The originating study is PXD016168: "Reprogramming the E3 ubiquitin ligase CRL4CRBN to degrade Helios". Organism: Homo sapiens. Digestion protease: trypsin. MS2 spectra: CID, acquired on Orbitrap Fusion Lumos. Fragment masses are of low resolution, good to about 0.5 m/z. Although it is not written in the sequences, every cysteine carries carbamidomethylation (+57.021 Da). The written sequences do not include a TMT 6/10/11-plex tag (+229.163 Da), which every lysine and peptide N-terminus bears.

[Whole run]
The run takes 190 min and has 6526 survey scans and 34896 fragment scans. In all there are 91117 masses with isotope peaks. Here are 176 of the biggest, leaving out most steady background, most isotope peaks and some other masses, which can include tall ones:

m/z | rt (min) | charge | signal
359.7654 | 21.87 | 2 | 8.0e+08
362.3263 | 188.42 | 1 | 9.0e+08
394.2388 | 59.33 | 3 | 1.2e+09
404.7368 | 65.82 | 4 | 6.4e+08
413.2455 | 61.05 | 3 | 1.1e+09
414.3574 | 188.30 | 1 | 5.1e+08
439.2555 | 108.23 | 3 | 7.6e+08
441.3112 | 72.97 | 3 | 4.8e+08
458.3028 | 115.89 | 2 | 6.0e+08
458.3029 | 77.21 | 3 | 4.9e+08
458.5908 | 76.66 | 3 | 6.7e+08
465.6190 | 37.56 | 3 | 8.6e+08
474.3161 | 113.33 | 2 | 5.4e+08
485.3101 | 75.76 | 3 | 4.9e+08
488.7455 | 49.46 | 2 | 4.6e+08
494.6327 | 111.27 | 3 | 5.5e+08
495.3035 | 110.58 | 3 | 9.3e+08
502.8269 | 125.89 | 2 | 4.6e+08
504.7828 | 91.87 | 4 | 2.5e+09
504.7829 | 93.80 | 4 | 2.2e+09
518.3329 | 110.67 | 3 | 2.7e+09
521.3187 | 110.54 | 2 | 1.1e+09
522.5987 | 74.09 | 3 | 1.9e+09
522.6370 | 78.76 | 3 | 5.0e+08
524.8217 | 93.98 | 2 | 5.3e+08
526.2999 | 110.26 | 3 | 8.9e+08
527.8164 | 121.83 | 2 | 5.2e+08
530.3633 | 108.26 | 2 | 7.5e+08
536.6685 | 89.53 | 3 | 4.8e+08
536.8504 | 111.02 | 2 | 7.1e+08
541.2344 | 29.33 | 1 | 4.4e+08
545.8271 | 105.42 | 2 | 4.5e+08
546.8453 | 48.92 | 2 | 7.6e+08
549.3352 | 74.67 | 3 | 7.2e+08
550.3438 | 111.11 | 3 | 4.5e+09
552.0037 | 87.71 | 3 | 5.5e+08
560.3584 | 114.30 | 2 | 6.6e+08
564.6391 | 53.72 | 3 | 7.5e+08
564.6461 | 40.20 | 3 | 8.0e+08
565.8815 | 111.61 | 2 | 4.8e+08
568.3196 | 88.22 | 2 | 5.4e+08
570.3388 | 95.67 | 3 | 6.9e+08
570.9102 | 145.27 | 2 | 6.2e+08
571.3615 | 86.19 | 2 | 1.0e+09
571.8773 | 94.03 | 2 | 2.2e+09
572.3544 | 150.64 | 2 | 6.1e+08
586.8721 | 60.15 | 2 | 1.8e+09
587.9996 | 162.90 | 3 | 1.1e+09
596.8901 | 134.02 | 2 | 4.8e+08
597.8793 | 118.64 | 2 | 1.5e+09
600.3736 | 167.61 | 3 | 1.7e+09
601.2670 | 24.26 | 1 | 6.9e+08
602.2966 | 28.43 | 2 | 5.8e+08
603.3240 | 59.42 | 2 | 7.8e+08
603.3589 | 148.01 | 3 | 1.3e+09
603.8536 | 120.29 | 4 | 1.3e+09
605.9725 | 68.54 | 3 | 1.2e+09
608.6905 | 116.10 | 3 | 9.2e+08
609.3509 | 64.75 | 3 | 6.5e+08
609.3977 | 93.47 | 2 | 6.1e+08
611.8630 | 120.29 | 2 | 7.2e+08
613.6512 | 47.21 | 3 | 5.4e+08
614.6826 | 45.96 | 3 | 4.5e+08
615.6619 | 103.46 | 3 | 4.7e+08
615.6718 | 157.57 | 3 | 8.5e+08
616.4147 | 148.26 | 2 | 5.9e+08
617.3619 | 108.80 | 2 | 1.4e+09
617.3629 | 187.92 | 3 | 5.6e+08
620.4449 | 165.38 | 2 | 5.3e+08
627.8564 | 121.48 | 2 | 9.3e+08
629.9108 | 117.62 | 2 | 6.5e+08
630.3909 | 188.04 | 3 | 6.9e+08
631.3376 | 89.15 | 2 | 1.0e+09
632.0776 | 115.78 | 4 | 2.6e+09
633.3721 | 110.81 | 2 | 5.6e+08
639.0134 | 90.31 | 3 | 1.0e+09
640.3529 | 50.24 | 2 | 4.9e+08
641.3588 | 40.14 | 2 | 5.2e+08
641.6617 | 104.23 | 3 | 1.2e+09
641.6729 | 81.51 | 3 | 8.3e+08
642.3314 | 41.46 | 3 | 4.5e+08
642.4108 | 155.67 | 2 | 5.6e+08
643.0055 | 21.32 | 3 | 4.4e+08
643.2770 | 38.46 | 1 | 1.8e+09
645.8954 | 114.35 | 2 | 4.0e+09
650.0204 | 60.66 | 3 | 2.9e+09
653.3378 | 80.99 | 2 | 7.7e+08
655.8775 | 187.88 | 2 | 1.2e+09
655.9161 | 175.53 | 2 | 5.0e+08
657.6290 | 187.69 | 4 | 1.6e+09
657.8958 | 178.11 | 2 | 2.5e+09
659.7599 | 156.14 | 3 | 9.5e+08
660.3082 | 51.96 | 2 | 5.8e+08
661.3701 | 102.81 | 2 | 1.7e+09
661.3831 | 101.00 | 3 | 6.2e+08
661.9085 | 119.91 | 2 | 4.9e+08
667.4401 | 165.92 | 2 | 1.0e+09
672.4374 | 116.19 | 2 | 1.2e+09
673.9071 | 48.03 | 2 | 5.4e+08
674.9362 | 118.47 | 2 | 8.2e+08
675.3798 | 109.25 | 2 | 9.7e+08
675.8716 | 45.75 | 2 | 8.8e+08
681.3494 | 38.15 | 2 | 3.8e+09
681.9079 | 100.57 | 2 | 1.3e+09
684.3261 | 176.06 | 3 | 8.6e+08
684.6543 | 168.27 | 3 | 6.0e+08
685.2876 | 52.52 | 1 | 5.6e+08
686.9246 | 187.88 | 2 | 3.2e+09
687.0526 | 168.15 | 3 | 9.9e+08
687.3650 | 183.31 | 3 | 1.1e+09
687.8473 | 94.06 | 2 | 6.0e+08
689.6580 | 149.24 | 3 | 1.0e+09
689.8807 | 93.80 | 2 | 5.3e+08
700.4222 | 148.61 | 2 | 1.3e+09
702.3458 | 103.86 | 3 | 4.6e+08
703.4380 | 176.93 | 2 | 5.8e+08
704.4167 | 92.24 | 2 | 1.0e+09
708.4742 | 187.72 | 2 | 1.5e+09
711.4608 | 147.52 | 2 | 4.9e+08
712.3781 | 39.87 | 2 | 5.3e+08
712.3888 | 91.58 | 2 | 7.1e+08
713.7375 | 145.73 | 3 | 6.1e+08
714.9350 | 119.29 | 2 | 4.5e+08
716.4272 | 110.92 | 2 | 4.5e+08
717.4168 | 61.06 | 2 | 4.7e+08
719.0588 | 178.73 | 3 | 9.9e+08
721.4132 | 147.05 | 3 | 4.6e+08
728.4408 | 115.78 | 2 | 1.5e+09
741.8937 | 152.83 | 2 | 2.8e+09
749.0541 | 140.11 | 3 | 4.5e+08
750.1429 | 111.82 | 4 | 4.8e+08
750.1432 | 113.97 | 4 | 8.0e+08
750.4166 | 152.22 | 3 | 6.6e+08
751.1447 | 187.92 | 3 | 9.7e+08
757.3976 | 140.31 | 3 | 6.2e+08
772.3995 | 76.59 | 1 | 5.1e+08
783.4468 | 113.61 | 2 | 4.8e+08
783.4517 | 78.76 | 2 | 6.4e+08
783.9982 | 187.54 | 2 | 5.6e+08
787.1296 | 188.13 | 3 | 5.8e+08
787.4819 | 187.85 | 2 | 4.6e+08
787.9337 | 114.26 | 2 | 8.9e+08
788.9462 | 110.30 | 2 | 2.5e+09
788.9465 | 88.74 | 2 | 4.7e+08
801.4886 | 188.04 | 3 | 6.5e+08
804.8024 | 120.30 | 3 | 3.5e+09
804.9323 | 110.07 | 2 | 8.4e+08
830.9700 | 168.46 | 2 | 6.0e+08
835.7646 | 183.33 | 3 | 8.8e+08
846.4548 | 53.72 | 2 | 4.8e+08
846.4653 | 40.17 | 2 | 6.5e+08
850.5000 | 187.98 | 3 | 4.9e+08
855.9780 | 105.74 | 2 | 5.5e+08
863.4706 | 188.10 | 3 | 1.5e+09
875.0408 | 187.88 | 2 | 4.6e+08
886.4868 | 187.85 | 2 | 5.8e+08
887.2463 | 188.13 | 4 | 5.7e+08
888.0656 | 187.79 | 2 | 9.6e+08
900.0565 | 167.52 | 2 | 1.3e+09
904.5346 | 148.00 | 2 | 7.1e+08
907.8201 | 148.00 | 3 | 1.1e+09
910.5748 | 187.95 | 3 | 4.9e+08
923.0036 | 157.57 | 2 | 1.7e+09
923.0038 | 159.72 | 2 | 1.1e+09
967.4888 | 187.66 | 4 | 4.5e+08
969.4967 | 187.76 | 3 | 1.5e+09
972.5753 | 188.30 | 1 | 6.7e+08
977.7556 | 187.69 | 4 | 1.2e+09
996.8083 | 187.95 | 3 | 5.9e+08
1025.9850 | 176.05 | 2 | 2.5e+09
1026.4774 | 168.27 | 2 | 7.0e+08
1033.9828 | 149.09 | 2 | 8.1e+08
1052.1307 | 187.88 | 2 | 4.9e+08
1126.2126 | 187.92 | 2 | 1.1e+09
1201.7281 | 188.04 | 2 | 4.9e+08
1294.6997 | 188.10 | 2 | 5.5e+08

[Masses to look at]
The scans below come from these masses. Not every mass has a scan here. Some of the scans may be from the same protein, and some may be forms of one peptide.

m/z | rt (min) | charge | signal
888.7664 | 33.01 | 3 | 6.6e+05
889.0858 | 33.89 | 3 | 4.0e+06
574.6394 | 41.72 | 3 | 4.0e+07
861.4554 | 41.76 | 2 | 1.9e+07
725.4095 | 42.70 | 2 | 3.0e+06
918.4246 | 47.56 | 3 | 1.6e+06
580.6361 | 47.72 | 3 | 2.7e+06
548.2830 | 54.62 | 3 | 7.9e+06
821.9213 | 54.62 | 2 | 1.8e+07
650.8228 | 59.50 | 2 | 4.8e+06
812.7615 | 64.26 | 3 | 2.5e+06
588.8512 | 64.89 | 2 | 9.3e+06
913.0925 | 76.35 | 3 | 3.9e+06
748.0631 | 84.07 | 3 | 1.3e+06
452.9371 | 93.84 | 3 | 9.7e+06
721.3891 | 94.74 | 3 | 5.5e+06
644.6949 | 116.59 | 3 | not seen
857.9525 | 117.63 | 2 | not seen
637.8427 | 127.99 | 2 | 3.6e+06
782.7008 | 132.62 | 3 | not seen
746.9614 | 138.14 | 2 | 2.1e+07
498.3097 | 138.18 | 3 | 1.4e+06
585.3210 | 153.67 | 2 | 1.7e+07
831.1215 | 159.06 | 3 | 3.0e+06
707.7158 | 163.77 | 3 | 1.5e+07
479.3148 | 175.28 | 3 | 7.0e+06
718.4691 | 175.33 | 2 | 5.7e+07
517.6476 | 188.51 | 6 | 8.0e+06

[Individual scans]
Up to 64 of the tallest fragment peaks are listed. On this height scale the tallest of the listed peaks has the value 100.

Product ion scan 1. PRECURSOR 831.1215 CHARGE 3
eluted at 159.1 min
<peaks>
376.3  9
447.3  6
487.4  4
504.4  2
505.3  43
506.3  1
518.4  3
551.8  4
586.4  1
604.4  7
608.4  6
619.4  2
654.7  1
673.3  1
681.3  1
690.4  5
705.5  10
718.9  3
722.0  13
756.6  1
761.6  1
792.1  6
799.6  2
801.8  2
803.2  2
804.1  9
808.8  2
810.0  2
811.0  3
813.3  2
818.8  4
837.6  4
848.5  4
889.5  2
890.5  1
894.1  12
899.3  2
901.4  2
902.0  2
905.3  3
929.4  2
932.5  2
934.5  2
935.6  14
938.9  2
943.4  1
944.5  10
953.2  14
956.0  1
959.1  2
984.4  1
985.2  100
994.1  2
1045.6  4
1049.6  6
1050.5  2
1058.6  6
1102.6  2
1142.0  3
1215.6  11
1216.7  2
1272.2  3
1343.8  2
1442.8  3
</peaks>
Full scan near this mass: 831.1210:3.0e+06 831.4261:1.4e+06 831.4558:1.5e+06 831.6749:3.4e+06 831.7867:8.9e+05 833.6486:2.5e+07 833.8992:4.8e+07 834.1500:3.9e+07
Marked peaks: y1 = 376.3, y2 = 505.3, y3 = 604.4, y4 = 705.5, y6 = 889.5, y7 = 1049.6, b7 = 932.5, b8 = 1045.6, b9 = 1102.6, b9++ = 551.8, b10 = 1215.6, b10++ = 608.4, b11 = 1343.8, b12 = 1442.8, b12++ = 722.0, b14++ = 837.6, b15++ = 894.1, b16++ = 944.5, b17++ = 994.1, b18++ = 1058.6, y2-H2O = 487.4, b16-H2O++ = 935.6, b17-H2O++ = 985.2, y2 isotope = 506.3, y6 isotope = 890.5, y7 isotope = 1050.5, b10 isotope = 1216.7
Sequences that fit:
  ANTDTAELGIQVCALTVEK, 0.99
Source protein: FYVE and coiled-coil domain-containing protein 1 (FYCO1, Q9BQS8)

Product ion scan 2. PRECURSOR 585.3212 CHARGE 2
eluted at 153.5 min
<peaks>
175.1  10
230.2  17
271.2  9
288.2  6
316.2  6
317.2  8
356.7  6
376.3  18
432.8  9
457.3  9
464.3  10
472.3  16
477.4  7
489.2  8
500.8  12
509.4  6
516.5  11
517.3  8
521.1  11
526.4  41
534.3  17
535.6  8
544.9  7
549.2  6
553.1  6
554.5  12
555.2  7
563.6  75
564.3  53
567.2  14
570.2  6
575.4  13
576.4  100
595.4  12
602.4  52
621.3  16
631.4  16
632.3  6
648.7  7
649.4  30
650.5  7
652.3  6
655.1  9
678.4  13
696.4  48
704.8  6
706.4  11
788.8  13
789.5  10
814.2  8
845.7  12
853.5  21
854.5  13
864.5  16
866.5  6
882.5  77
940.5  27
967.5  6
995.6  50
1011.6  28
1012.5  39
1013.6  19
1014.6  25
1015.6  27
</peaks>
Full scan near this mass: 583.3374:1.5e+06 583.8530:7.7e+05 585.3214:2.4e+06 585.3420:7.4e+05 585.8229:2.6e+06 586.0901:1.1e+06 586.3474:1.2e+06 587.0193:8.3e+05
Marked peaks: y1 = 175.1, y2 = 288.2, y4 = 575.4, y5 = 706.4, y6 = 853.5, b1 = 317.2, b2 = 464.3, b3 = 595.4, b4 = 696.4, b5 = 882.5, b6 = 995.6, y2-NH3 = 271.2, y3-NH3 = 457.3, b4-H2O = 678.4, b5-H2O = 864.5, a3 = 567.2, a6 = 967.5, p-H2O++ = 576.4, y6 isotope = 854.5
Sequences that fit:
  SFMTWLR, 0.99
Source protein: Mediator of RNA polymerase II transcription subunit 27 (MED27, Q6P2C8)

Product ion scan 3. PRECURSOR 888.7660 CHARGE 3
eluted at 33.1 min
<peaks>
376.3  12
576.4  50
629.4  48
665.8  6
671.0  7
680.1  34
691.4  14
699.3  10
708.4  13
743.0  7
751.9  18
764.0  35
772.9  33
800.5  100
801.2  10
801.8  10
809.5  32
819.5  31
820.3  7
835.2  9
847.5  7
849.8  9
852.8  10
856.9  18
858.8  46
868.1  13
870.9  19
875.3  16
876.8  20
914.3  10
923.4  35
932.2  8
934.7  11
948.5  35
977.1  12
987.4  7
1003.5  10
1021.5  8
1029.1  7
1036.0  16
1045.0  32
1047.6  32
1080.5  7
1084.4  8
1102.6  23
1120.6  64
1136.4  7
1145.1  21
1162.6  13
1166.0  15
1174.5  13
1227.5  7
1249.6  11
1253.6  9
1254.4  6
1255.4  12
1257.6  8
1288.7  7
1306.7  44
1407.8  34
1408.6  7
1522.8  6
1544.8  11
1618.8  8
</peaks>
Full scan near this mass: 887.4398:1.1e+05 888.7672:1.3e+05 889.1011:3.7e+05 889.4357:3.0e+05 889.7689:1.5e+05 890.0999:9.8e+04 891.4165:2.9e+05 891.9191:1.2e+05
Marked peaks: y1 = 376.3, y3 = 576.4, y4 = 691.4, y5 = 819.5, y6 = 948.5, y7 = 1047.6, y8 = 1162.6, y9 = 1249.6, y10 = 1306.7, y11 = 1407.8, y12 = 1544.8, y12++ = 772.9, y20++ = 1174.5, b6 = 847.5, b8 = 1021.5, b9 = 1120.6, b10 = 1257.6, b10++ = 629.4, b11++ = 680.1, b12++ = 708.4, b13++ = 751.9, b14++ = 809.5, b15++ = 858.8, b16++ = 923.4, b17++ = 987.4, b18++ = 1045.0, b19++ = 1080.5, b20++ = 1145.1, y10-H2O = 1288.7, b8-H2O = 1003.5, b9-H2O = 1102.6, b11-H2O++ = 671.0, b12-H2O++ = 699.3, b13-H2O++ = 743.0, b14-H2O++ = 800.5, b18-H2O++ = 1036.0, y5 isotope = 820.3, y11 isotope = 1408.6
Sequences that fit:
  SPMSTNSSVHTGSDVEQDAEK, 0.99
Source protein: MYND-type zinc finger-containing chromatin reader ZMYND8 (ZMYND8, Q9ULU4)

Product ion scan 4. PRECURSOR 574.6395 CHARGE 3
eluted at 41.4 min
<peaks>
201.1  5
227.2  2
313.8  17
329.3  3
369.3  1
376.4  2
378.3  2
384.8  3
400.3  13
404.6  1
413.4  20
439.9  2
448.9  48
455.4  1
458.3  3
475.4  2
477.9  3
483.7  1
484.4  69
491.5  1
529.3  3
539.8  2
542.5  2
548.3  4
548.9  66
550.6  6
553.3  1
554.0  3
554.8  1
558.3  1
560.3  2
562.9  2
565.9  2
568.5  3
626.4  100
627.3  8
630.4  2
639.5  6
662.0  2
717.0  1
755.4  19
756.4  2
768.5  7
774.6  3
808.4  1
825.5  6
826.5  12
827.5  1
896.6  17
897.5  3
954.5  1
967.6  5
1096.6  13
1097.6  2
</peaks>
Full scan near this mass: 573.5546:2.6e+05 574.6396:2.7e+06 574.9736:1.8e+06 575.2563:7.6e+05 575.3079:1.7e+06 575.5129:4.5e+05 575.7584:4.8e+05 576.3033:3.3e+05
Marked peaks: y3 = 400.3, y4 = 529.3, y5 = 626.4, y5++ = 313.8, y6 = 755.4, y7 = 826.5, y9 = 954.5, y9++ = 477.9, y10++ = 542.5, b3 = 455.4, b4 = 568.5, b5 = 639.5, b6 = 768.5, b7 = 825.5, b7++ = 413.4, b8 = 896.6, b8++ = 448.9, b9 = 967.6, b9++ = 484.4, b10 = 1096.6, b10++ = 548.9, b12++ = 662.0, b14++ = 774.6, y5 isotope = 627.3, y6 isotope = 756.4, y7 isotope = 827.5, b10 isotope = 1097.6
Sequences that fit:
  PGALAEGAAEPEPQR, 0.99
Source protein: Telomeric repeat-binding factor 2-interacting protein 1 (TERF2IP, Q9NYB0)

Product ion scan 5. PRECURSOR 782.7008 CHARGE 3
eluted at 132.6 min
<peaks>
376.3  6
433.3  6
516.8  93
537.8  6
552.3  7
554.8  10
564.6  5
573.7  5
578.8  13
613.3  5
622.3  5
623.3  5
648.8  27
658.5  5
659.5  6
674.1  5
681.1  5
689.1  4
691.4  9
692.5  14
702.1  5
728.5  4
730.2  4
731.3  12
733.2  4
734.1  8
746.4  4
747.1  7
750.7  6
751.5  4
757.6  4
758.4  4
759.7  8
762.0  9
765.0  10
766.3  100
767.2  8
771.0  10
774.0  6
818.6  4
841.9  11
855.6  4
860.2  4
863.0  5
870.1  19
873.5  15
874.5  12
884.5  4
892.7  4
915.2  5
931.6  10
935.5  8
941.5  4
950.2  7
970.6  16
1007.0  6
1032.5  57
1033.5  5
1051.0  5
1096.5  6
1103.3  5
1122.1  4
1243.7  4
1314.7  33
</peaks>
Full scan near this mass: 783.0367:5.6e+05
Marked peaks: y7 = 935.5, y8 = 1032.5, y8++ = 516.8, y9++ = 552.3, b4 = 692.5, b5 = 855.6, b6 = 970.6, b7++ = 578.8, b8 = 1243.7, b9 = 1314.7, b9-H2O++ = 648.8, y8 isotope = 1033.5
Sequences that fit:
  LSYVYDWSAPPSQCCQR, 0.99
Source protein: Beta-1,3-galactosyltransferase 6 (B3GALT6, Q96L58)

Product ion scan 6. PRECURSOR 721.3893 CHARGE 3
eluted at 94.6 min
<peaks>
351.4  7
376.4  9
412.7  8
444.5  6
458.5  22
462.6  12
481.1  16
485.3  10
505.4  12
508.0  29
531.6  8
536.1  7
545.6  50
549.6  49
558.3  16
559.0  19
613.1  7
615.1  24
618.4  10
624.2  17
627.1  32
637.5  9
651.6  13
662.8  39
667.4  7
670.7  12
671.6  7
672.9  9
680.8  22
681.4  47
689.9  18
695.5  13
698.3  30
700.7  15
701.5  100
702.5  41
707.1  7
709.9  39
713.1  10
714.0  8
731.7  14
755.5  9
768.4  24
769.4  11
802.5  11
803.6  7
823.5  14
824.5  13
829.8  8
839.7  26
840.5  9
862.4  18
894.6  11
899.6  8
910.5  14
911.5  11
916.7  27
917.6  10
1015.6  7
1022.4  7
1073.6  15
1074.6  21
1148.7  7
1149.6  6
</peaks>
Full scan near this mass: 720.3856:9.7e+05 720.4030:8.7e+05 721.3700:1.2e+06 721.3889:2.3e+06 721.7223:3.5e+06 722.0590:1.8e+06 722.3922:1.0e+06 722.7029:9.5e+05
Marked peaks: y1 = 376.4, y2 = 505.4, y4 = 701.5, y4++ = 351.4, y5 = 802.5, y6 = 916.7, y8 = 1148.7, b3 = 618.4, b4 = 755.5, b5++ = 458.5, b6++ = 508.0, b9++ = 680.8, b10++ = 731.7, b12++ = 829.8, y6-NH3 = 899.6, b7++ or y12+++ = 558.3, b8++ or y9++ = 624.2, y4 isotope = 702.5, y5 isotope = 803.6, y6 isotope = 917.6, y8 isotope = 1149.6
Sequences that fit:
  FLQHCVTMNTPVEK, 0.99
Source protein: Leucine-rich PPR motif-containing protein, mitochondrial (LRPPRC, P42704)

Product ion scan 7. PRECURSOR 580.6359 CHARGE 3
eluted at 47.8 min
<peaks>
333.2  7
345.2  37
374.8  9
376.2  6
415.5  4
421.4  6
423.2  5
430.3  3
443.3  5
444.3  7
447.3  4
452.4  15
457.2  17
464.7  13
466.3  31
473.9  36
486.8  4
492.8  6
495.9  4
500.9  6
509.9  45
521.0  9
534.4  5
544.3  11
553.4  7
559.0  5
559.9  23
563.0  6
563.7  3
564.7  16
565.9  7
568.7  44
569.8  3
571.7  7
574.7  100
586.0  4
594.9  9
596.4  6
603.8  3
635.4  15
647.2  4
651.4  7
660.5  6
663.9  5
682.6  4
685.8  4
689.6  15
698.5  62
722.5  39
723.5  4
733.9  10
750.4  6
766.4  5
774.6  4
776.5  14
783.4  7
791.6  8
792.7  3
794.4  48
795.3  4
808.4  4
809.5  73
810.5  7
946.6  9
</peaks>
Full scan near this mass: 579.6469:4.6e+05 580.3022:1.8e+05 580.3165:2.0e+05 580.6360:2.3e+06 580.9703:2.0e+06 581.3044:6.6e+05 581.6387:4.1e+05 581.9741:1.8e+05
Marked peaks: y3 = 421.4, y4 = 534.4, y5 = 635.4, y6 = 722.5, y7 = 809.5, y8 = 946.6, y8++ = 473.9, y13++ = 698.5, b1 = 345.2, b4 = 596.4, b6 = 794.4, b7++ = 466.3, b8++ = 509.9, b10++ = 603.8, b11++ = 660.5, b12++ = 733.9, b13++ = 783.4, y8-H2O++ = 464.7, y13-H2O++ = 689.6, b6-H2O = 776.5, b7-H2O++ = 457.2, b9-H2O++ = 544.3, b10-H2O++ = 594.9, p-H2O+++ = 574.7, y6 isotope = 723.5, b6 isotope = 795.3, y7 isotope = 810.5
Sequences that fit:
  DPN[Ammonia-loss]GPTHSSTLFVR, 0.70
Source protein: Telomeric repeat-binding factor 2-interacting protein 1 (TERF2IP, Q9NYB0), if the peptide is right

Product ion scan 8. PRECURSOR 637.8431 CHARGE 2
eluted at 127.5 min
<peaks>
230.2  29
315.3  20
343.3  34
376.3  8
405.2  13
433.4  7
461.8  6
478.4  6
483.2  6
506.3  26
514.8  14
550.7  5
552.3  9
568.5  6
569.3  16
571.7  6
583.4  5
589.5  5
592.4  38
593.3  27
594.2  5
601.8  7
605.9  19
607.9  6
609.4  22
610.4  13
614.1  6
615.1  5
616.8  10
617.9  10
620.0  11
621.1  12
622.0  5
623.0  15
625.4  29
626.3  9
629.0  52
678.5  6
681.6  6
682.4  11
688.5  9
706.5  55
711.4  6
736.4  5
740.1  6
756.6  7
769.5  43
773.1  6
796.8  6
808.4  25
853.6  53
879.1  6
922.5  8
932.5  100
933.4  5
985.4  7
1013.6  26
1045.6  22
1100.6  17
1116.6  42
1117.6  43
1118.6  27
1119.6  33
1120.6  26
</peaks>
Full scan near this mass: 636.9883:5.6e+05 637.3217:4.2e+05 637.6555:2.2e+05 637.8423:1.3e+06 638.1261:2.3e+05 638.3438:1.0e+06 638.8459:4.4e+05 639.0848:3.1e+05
Marked peaks: y4 = 569.3, y5 = 682.4, y6 = 769.5, y7 = 932.5, b1 = 343.3, b2 = 506.3, b4 = 706.5, b5 = 853.6, b6 = 1013.6, b7 = 1100.6, y3-NH3 = 405.2, y4-NH3 = 552.3, b4-H2O = 688.5, a1 = 315.3, a2 = 478.4, a4 = 678.5, p-H2O++ = 629.0, y7 isotope = 933.4
Sequences that fit:
  LYSLFCSR, 0.99
Source protein: Phospholipase DDHD1 (DDHD1, Q8NEL9)

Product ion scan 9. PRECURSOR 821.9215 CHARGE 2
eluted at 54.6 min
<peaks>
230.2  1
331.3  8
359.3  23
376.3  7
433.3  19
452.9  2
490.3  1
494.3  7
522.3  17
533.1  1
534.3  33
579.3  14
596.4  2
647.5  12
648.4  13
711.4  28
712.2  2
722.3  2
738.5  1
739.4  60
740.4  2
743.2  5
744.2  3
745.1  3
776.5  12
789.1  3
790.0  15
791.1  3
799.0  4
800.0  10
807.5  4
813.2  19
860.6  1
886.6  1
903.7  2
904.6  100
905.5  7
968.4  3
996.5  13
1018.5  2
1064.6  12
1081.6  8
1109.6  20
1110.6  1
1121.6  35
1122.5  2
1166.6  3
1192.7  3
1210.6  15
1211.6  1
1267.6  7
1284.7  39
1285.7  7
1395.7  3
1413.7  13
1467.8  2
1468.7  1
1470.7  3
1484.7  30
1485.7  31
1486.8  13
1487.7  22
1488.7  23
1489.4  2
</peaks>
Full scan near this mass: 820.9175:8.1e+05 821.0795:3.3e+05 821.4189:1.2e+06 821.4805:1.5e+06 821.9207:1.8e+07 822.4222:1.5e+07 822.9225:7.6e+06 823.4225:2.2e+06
Marked peaks: y1 = 376.3, y2 = 433.3, y3 = 534.3, y4 = 647.5, y5 = 807.5, y6 = 904.6, y6++ = 452.9, y7 = 1064.6, y8 = 1121.6, y9 = 1284.7, b1 = 359.3, b2 = 522.3, b3 = 579.3, b4 = 739.4, b6 = 996.5, b7 = 1109.6, b8 = 1210.6, b9 = 1267.6, y6-H2O = 886.6, b4-NH3 = 722.3, b8-H2O = 1192.7, a1 = 331.3, a2 = 494.3, a4 = 711.4, a6 = 968.4, a7 = 1081.6, p-H2O++ = 813.2, b4 isotope = 740.4, y6 isotope = 905.5, b7 isotope = 1110.6, y8 isotope = 1122.5, b8 isotope = 1211.6, y9 isotope = 1285.7
Sequences that fit:
  EYGCPCITGK, 0.99
Source protein: Elongation factor G, mitochondrial (GFM1, Q96RP9)

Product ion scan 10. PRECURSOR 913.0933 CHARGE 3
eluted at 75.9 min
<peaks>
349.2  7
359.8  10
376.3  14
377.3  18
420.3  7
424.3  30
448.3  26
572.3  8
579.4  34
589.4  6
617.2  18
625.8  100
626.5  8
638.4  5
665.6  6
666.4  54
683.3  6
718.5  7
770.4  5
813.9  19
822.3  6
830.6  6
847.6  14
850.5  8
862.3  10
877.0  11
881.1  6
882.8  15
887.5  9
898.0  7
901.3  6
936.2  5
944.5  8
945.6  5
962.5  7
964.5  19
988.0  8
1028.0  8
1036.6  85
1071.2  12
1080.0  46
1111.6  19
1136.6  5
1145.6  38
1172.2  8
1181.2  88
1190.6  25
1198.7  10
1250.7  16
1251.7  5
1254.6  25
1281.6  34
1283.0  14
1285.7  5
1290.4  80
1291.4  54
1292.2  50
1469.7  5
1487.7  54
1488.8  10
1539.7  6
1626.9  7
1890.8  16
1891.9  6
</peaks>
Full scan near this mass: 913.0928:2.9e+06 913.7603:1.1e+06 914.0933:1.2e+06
Marked peaks: y1 = 376.3, y3 = 589.4, y4 = 718.5, y4++ = 359.8, y5 = 847.6, y5++ = 424.3, y6 = 962.5, y8 = 1250.7, y8++ = 625.8, y9++ = 683.3, y11 = 1539.7, y11++ = 770.4, y12 = 1626.9, y12++ = 813.9, y13++ = 887.5, y15++ = 988.0, y16++ = 1036.6, y17++ = 1080.0, y18++ = 1145.6, y19++ = 1181.2, b1 = 377.3, b2 = 448.3, b3 = 579.4, b4 = 666.4, b6 = 850.5, b7 = 964.5, b8 = 1111.6, b9 = 1198.7, b10 = 1285.7, b12 = 1487.7, b15 = 1890.8, y5-NH3 = 830.6, y17-H2O++ = 1071.2, y18-H2O++ = 1136.6, y19-H2O++ = 1172.2, b12-H2O = 1469.7, a1 = 349.2, a2 = 420.3, a4 = 638.4, y16-NH3++ or y16-H2O++ = 1028.0, y8 isotope = 1251.7, b12 isotope = 1488.8, b15 isotope = 1891.9
Sequences that fit:
  FAMSPSNFSSSDCQDEEGRK, 0.99
Source protein: DNA polymerase subunit gamma-2 (POLG2, Q9UHN1)

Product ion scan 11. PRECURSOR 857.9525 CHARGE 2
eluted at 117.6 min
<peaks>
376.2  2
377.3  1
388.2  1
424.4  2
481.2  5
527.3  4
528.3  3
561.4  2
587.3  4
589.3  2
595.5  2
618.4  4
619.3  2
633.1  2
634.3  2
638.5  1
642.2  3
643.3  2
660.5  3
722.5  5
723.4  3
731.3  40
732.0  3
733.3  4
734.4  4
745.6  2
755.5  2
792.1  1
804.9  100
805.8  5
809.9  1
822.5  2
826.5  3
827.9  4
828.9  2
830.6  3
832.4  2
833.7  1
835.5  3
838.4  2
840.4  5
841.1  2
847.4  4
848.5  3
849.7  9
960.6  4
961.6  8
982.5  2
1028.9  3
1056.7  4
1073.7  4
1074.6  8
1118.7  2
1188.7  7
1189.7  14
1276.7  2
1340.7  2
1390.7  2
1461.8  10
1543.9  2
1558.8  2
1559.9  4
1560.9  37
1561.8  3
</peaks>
Marked peaks: y5 = 527.3, y6 = 642.2, b3 = 634.3, b5 = 847.4, b6 = 960.6, b7 = 1073.7, b8 = 1188.7, b12 = 1559.9, b5-NH3 = 830.6, b7-NH3 = 1056.7, p-NH3++ = 849.7, b5 isotope = 848.5
Sequences that fit:
  FEQVNLLDSNAVH, 0.90
Source protein: Methionine adenosyltransferase 2 subunit beta (MAT2B, Q9NZL9)

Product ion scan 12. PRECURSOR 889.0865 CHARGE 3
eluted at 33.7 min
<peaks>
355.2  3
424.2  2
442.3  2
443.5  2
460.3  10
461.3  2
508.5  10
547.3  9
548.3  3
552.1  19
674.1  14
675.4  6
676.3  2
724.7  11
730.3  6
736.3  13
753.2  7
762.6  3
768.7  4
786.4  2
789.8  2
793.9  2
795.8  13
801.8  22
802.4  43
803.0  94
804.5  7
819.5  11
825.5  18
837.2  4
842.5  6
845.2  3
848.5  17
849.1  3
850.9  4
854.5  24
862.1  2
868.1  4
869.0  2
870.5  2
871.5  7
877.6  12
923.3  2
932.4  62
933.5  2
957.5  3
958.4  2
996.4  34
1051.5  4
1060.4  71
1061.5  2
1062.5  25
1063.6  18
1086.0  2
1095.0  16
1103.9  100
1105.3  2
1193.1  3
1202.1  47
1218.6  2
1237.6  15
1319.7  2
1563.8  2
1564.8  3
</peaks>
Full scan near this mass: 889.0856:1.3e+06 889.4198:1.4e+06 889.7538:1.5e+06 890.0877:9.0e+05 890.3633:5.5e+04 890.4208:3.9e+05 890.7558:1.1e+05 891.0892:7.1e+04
Marked peaks: y5 = 460.3, y6 = 547.3, y7 = 675.4, y10 = 1062.5, y12 = 1218.6, y13 = 1319.7, y15 = 1563.8, b7++ = 508.5, b8++ = 552.1, b10++ = 674.1, b11++ = 724.7, b12++ = 753.2, b13++ = 802.4, b15++ = 932.4, b16++ = 996.4, b17++ = 1060.4, b18++ = 1103.9, y5-H2O = 442.3, y5 isotope = 461.3, y6 isotope = 548.3, y7 isotope = 676.3, y10 isotope = 1063.6
Sequences that fit:
  QGADREESPM[Oxidation]TGVCVQQSPVASS, 0.99
Source protein: Dual specificity tyrosine-phosphorylation-regulated kinase 1A (DYRK1A, Q13627)

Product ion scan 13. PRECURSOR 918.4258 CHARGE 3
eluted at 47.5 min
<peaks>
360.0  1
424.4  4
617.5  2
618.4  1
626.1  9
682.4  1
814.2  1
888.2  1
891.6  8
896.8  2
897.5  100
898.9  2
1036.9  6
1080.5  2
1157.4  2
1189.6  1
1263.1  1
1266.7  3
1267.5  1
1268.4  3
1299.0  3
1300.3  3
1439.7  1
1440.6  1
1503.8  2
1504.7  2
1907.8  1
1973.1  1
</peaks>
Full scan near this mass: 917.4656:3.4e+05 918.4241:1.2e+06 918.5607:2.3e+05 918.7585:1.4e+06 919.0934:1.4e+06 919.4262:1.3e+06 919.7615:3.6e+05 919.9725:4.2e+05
Relative to scan 10, the neutral mass is about 16.00 Da heavier. Shared peaks include that scan's y5++, y8++ and y16++. Shifted by that mass: that scan's b4 to 682.4, b12 to 1503.8.
Marked peaks: y5++ = 424.4, y8++ = 626.1, y16++ = 1036.9, b4 = 682.4, b12 = 1503.8, b12 isotope = 1504.7
Sequences that fit:
  FAM[Oxidation]SPSNFSSSDCQDEEGRK, 0.90
Source protein: DNA polymerase subunit gamma-2 (POLG2, Q9UHN1)

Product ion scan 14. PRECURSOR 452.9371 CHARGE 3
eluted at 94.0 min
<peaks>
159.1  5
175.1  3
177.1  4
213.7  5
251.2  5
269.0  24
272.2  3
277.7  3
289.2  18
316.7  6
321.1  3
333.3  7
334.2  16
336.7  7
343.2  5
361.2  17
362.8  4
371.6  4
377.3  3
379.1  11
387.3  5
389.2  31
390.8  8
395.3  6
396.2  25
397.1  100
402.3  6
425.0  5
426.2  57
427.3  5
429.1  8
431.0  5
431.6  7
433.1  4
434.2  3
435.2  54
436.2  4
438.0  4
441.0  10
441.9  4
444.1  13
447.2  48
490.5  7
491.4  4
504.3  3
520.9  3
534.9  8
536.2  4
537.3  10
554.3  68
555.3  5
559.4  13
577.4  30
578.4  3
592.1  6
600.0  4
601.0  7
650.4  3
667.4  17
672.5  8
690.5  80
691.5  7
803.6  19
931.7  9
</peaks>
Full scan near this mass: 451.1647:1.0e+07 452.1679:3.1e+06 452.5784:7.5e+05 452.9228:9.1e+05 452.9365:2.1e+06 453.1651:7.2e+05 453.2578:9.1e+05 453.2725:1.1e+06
Marked peaks: y1 = 175.1, y2 = 289.2, y3 = 426.2, y4 = 554.3, y4++ = 277.7, y5 = 667.4, y5++ = 334.2, y6++ = 390.8, b1 = 377.3, b2 = 490.5, b3 = 577.4, b4 = 690.5, b5 = 803.6, b5++ = 402.3, b6 = 931.7, b7++ = 534.9, b8++ = 592.1, y2-NH3 = 272.2, y4-NH3 = 537.3, y5-NH3 = 650.4, b3-H2O = 559.4, b4-H2O = 672.5, p-H2O+++ = 447.2, y3 isotope = 427.3, y4 isotope = 555.3, b3 isotope = 578.4, b4 isotope = 691.5
Sequences that fit:
  FISLLQHNR, 0.99
Source protein: dTDP-D-glucose 4,6-dehydratase (TGDS, O95455)

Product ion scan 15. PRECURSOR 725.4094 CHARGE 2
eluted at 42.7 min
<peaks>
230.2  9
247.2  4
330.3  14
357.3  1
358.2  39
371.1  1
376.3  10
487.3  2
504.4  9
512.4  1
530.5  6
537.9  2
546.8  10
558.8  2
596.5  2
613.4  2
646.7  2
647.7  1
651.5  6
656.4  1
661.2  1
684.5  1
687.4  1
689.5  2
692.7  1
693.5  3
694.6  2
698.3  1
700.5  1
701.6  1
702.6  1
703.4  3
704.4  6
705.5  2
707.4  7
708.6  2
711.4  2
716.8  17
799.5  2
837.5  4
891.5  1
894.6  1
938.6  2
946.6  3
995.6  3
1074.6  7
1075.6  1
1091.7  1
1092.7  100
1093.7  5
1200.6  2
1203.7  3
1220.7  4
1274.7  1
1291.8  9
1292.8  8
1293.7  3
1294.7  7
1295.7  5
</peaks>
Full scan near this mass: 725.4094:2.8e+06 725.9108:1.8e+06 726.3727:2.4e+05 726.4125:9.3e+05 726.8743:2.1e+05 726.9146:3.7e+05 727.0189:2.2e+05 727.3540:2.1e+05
Marked peaks: y1 = 376.3, y2 = 504.4, y3 = 651.5, y5 = 837.5, y6 = 938.6, y7 = 995.6, y8 = 1092.7, y8++ = 546.8, b1 = 358.2, b4 = 613.4, b6 = 799.5, b7 = 946.6, y4-H2O = 704.4, a1 = 330.3, p-H2O++ = 716.8, y8 isotope = 1093.7
Sequences that fit:
  QPGTDAFQK, 0.99
Source protein: MYND-type zinc finger-containing chromatin reader ZMYND8 (ZMYND8, Q9ULU4)

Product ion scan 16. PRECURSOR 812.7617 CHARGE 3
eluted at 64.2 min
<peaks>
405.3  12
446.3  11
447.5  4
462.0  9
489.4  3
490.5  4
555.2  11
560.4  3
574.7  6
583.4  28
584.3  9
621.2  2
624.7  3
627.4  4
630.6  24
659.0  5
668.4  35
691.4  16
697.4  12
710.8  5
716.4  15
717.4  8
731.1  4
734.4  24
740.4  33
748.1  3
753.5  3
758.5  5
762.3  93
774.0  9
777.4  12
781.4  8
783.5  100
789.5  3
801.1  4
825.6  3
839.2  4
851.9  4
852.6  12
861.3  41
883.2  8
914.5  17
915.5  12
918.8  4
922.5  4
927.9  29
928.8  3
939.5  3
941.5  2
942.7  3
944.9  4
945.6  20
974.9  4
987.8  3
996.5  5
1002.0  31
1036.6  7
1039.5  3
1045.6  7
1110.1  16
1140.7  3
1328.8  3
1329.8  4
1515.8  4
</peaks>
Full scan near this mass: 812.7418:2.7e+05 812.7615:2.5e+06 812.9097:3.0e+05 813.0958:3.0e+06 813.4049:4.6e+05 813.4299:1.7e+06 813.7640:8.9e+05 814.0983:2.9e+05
Marked peaks: y7 = 716.4, y9 = 914.5, y11 = 1328.8, y16++ = 927.9, b2 = 446.3, b5++ = 405.3, b6 = 922.5, b6++ = 462.0, b7++ = 490.5, b10++ = 762.3, b12++ = 861.3, b14+++ = 630.6, b15++ = 1002.0, b15+++ = 668.4, b17+++ = 740.4, b18+++ = 783.5, a5 = 781.4, b8++ or a3 = 555.2, b3 or b9++ = 583.4, b2 isotope = 447.5, y7 isotope = 717.4, y9 isotope = 915.5
Sequences that fit:
  TDHPEIGEGKPTPALSEEA, 0.99
Source protein: MICOS complex subunit MIC60 (IMMT, Q16891)

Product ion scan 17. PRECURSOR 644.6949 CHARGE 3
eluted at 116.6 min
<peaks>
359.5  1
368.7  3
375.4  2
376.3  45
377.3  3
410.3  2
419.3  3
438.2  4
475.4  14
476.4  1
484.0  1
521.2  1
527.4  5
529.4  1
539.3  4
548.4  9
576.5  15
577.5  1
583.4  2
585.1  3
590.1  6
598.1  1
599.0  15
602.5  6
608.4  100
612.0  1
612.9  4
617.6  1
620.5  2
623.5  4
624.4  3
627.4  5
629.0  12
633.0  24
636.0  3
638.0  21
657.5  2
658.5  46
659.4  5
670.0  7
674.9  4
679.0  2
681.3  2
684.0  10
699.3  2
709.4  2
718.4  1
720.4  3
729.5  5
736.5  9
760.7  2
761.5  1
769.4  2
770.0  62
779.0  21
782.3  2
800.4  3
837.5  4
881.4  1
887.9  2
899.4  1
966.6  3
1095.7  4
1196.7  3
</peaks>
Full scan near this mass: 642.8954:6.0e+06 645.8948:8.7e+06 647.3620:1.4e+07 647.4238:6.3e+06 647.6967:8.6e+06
Marked peaks: y1 = 376.3, y2 = 475.4, y3 = 576.5, y4 = 736.5, y4++ = 368.7, y5 = 837.5, y5++ = 419.3, y9++ = 638.0, b3 = 527.4, b4 = 658.5, b8 = 1095.7, b8++ = 548.4, b9 = 1196.7, b9++ = 599.0, b10++ = 679.0, b11++ = 729.5, b12++ = 779.0, y9-H2O++ = 629.0, b8-H2O++ = 539.3, b10-H2O++ = 670.0, b11-H2O++ = 720.4, b12-H2O++ = 770.0, y1 isotope = 377.3, y2 isotope = 476.4, y3 isotope = 577.5, b4 isotope = 659.4
Sequences that fit:
  LLAMPPNETCTVK, 0.99
Source protein: HBS1-like protein (HBS1L, Q9Y450)

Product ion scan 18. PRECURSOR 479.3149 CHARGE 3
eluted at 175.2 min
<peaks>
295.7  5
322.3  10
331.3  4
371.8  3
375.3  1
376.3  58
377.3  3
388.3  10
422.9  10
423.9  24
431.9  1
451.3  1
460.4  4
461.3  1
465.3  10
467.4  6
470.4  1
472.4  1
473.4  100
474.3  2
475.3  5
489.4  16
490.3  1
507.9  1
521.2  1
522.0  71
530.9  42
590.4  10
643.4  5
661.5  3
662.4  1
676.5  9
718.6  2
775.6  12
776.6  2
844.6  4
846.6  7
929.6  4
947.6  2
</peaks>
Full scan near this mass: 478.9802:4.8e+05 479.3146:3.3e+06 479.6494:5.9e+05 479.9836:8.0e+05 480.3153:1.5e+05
Marked peaks: y1 = 376.3, y2 = 475.3, y4 = 661.5, y4++ = 331.3, b1 = 377.3, b5 = 775.6, y4-H2O = 643.4, y4-H2O++ = 322.3, y7-NH3 = 929.6, b6-H2O = 844.6, b6-H2O++ = 422.9, p-H2O+++ = 473.4, b5 isotope = 776.6
Sequences that fit:
  FLTAISVVK, 0.98
Source protein: PAX-interacting protein 1 (PAXIP1, Q6ZW49)

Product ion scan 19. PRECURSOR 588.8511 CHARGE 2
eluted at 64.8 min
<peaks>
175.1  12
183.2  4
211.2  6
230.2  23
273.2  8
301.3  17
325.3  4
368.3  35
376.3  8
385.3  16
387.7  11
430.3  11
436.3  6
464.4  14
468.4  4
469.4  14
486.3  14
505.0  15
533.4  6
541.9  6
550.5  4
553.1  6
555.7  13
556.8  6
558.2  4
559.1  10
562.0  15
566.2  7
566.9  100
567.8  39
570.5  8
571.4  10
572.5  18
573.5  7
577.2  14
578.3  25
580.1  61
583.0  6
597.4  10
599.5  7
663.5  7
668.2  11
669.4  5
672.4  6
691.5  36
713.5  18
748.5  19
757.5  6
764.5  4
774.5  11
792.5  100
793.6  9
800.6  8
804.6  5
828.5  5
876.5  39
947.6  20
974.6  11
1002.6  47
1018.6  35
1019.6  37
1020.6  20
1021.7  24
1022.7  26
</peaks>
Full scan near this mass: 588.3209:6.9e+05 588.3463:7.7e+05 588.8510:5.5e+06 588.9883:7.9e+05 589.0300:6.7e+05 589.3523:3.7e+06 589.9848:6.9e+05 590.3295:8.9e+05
Marked peaks: y1 = 175.1, y3 = 385.3, y4 = 486.3, y5 = 599.5, y6 = 713.5, y7 = 876.5, b1 = 301.3, b2 = 464.4, b3 = 578.3, b4 = 691.5, b5 = 792.5, b7 = 1002.6, y3-NH3 = 368.3, y4-H2O = 468.4, y4-NH3 = 469.4, b5-H2O = 774.5, a1 = 273.2, a2 = 436.3, a3 = 550.5, a4 = 663.5, a5 = 764.5, a7 = 974.6, p-H2O++ = 580.1, b5 isotope = 793.6
Sequences that fit:
  AYNITPLR, 0.99
Source protein: Cold shock domain-containing protein E1 (CSDE1, O75534)

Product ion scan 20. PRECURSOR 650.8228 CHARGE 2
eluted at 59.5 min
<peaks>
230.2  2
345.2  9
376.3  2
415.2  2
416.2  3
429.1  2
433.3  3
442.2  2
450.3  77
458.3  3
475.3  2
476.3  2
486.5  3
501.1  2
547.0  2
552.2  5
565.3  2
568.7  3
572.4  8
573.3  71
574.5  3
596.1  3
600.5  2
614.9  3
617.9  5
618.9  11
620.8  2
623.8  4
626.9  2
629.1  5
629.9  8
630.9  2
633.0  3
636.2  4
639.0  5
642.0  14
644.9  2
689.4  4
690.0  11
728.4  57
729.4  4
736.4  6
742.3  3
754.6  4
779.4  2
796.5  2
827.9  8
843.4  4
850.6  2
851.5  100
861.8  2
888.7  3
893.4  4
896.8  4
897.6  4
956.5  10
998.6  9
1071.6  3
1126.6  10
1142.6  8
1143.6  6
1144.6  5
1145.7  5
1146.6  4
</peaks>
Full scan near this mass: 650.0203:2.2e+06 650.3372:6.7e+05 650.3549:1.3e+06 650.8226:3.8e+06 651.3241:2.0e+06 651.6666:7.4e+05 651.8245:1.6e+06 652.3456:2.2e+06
Marked peaks: y3 = 450.3, y4 = 565.3, y5 = 728.4, y6 = 843.4, y7 = 956.5, b1 = 345.2, b2 = 458.3, b3 = 573.3, b4 = 736.4, b5 = 851.5, b6 = 998.6, b7 = 1126.6, y3-NH3 = 433.3, p-H2O++ = 642.0, b3 isotope = 574.5, y5 isotope = 729.4
Sequences that fit:
  DLDYDFQR, 0.99
Source protein: Heterogeneous nuclear ribonucleoproteins C1/C2 (HNRNPC, P07910)

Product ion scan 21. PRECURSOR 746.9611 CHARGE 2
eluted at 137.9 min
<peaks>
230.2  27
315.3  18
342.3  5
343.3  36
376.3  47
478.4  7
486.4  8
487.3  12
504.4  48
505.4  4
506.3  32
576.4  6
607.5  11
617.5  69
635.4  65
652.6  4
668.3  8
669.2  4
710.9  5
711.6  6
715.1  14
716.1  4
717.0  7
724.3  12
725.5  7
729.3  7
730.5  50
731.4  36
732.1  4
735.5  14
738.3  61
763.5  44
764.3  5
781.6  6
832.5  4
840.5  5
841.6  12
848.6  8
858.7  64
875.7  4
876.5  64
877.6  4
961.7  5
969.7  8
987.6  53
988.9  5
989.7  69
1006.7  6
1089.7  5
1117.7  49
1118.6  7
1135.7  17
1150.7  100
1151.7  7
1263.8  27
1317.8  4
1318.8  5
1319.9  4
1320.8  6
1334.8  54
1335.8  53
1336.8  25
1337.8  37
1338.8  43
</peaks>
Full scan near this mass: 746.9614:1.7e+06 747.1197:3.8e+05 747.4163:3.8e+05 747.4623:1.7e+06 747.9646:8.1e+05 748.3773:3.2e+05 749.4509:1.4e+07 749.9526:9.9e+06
Marked peaks: y1 = 376.3, y2 = 504.4, y3 = 617.5, y4 = 730.5, y5 = 858.7, y6 = 987.6, y7 = 1150.7, b1 = 343.3, b2 = 506.3, b3 = 635.4, b4 = 763.5, b5 = 876.5, b6 = 989.7, b7 = 1117.7, y2-H2O = 486.4, y2-NH3 = 487.3, y5-H2O = 840.5, y5-NH3 = 841.6, y6-H2O = 969.7, a1 = 315.3, a2 = 478.4, a3 = 607.5, a4 = 735.5, a5 = 848.6, a6 = 961.7, a7 = 1089.7, p-H2O++ = 738.3, y2 isotope = 505.4, b4 isotope = 764.3, b5 isotope = 877.6, b7 isotope = 1118.6, y7 isotope = 1151.7
Sequences that fit:
  LYEQLLQK, 0.99
Source protein: Phospholipase DDHD1 (DDHD1, Q8NEL9)

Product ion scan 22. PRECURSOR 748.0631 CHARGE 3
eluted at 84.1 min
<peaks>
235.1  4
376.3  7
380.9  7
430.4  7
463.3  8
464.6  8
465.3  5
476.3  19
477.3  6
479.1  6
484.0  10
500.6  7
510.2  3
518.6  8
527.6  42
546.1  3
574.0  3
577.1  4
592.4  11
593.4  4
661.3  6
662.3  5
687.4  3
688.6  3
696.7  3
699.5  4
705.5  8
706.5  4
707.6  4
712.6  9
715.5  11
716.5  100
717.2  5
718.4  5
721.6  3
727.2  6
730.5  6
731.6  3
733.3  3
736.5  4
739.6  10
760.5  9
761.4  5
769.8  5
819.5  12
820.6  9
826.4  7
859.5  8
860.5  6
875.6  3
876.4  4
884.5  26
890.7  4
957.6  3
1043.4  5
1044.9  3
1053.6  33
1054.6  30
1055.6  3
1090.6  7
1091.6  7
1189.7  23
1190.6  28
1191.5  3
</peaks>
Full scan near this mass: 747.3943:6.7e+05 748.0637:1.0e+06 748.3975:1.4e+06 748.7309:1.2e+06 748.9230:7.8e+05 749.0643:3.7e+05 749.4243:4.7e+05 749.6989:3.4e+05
Marked peaks: y1 = 376.3, y2 = 463.3, y3 = 592.4, y4 = 705.5, y5 = 819.5, y7 = 1053.6, y7++ = 527.6, y8++ = 577.1, b2 = 476.3, b4 = 661.3, b5 = 760.5, b6 = 859.5, b8 = 1090.6, b9 = 1189.7, b11++ = 712.6, b2 isotope = 477.3, y3 isotope = 593.4, y4 isotope = 706.5, b5 isotope = 761.4, b6 isotope = 860.5
Sequences that fit:
  MN[Deamidated]GQVVCAVPHNLESK, 0.95
  MNGQ[Deamidated]VVCAVPHNLESK, 0.05
Positional isomers that this scan does not fully resolve.
Source protein: Cold shock domain-containing protein E1 (CSDE1, O75534)

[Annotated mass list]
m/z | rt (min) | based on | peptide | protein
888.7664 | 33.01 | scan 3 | SPMSTNSSVHTGSDVEQDAEK | ZMYND8
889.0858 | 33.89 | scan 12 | QGADREESPM[Oxidation]TGVCVQQSPVASS | DYRK1A
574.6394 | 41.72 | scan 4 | PGALAEGAAEPEPQR | TERF2IP
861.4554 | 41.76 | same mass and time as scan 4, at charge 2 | PGALAEGAAEPEPQR | TERF2IP
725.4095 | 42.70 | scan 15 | QPGTDAFQK | ZMYND8
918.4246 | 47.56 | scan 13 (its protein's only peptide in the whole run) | FAM[Oxidation]SPSNFSSSDCQDEEGRK | POLG2 (rests on one peptide)
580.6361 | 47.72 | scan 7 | DPN[Ammonia-loss]GPTHSSTLFVR (uncertain) | TERF2IP, if the peptide is right
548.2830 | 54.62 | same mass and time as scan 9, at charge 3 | EYGCPCITGK | GFM1
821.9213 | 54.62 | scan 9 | EYGCPCITGK | GFM1
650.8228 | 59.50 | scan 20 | DLDYDFQR | HNRNPC
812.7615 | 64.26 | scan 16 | TDHPEIGEGKPTPALSEEA | IMMT
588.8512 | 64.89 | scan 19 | AYNITPLR | CSDE1
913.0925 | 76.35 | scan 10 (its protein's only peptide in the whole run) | FAMSPSNFSSSDCQDEEGRK | POLG2 (rests on one peptide)
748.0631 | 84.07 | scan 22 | MN[Deamidated]GQVVCAVPHNLESK (site uncertain) | CSDE1
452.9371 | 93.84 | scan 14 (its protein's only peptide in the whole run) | FISLLQHNR | TGDS (rests on one peptide)
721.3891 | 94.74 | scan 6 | FLQHCVTMNTPVEK | LRPPRC
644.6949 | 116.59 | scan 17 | LLAMPPNETCTVK | HBS1L
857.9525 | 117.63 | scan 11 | FEQVNLLDSNAVH | MAT2B
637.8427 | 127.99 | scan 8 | LYSLFCSR | DDHD1
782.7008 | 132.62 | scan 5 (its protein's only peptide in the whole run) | LSYVYDWSAPPSQCCQR | B3GALT6 (rests on one peptide)
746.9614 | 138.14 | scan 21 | LYEQLLQK | DDHD1
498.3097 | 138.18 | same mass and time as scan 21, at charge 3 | LYEQLLQK | DDHD1
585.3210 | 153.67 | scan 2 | SFMTWLR | MED27
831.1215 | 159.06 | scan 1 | ANTDTAELGIQVCALTVEK | FYCO1
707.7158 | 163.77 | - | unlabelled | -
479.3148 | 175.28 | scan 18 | FLTAISVVK | PAXIP1
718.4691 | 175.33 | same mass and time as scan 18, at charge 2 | FLTAISVVK | PAXIP1
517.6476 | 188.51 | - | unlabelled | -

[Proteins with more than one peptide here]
- Scans 3 and 15: 2 peptides of MYND-type zinc finger-containing chromatin reader ZMYND8 (ZMYND8, Q9ULU4). These scans cover residues 167-175 and 432-452 of its 1186 residues.
- Scans 8 and 21: 2 peptides of Phospholipase DDHD1 (DDHD1, Q8NEL9). These scans cover residues 513-520 and 555-562 of its 900 residues.
- Scans 19 and 22: 2 peptides of Cold shock domain-containing protein E1 (CSDE1, O75534). These scans cover residues 100-115 and 667-674 of its 798 residues.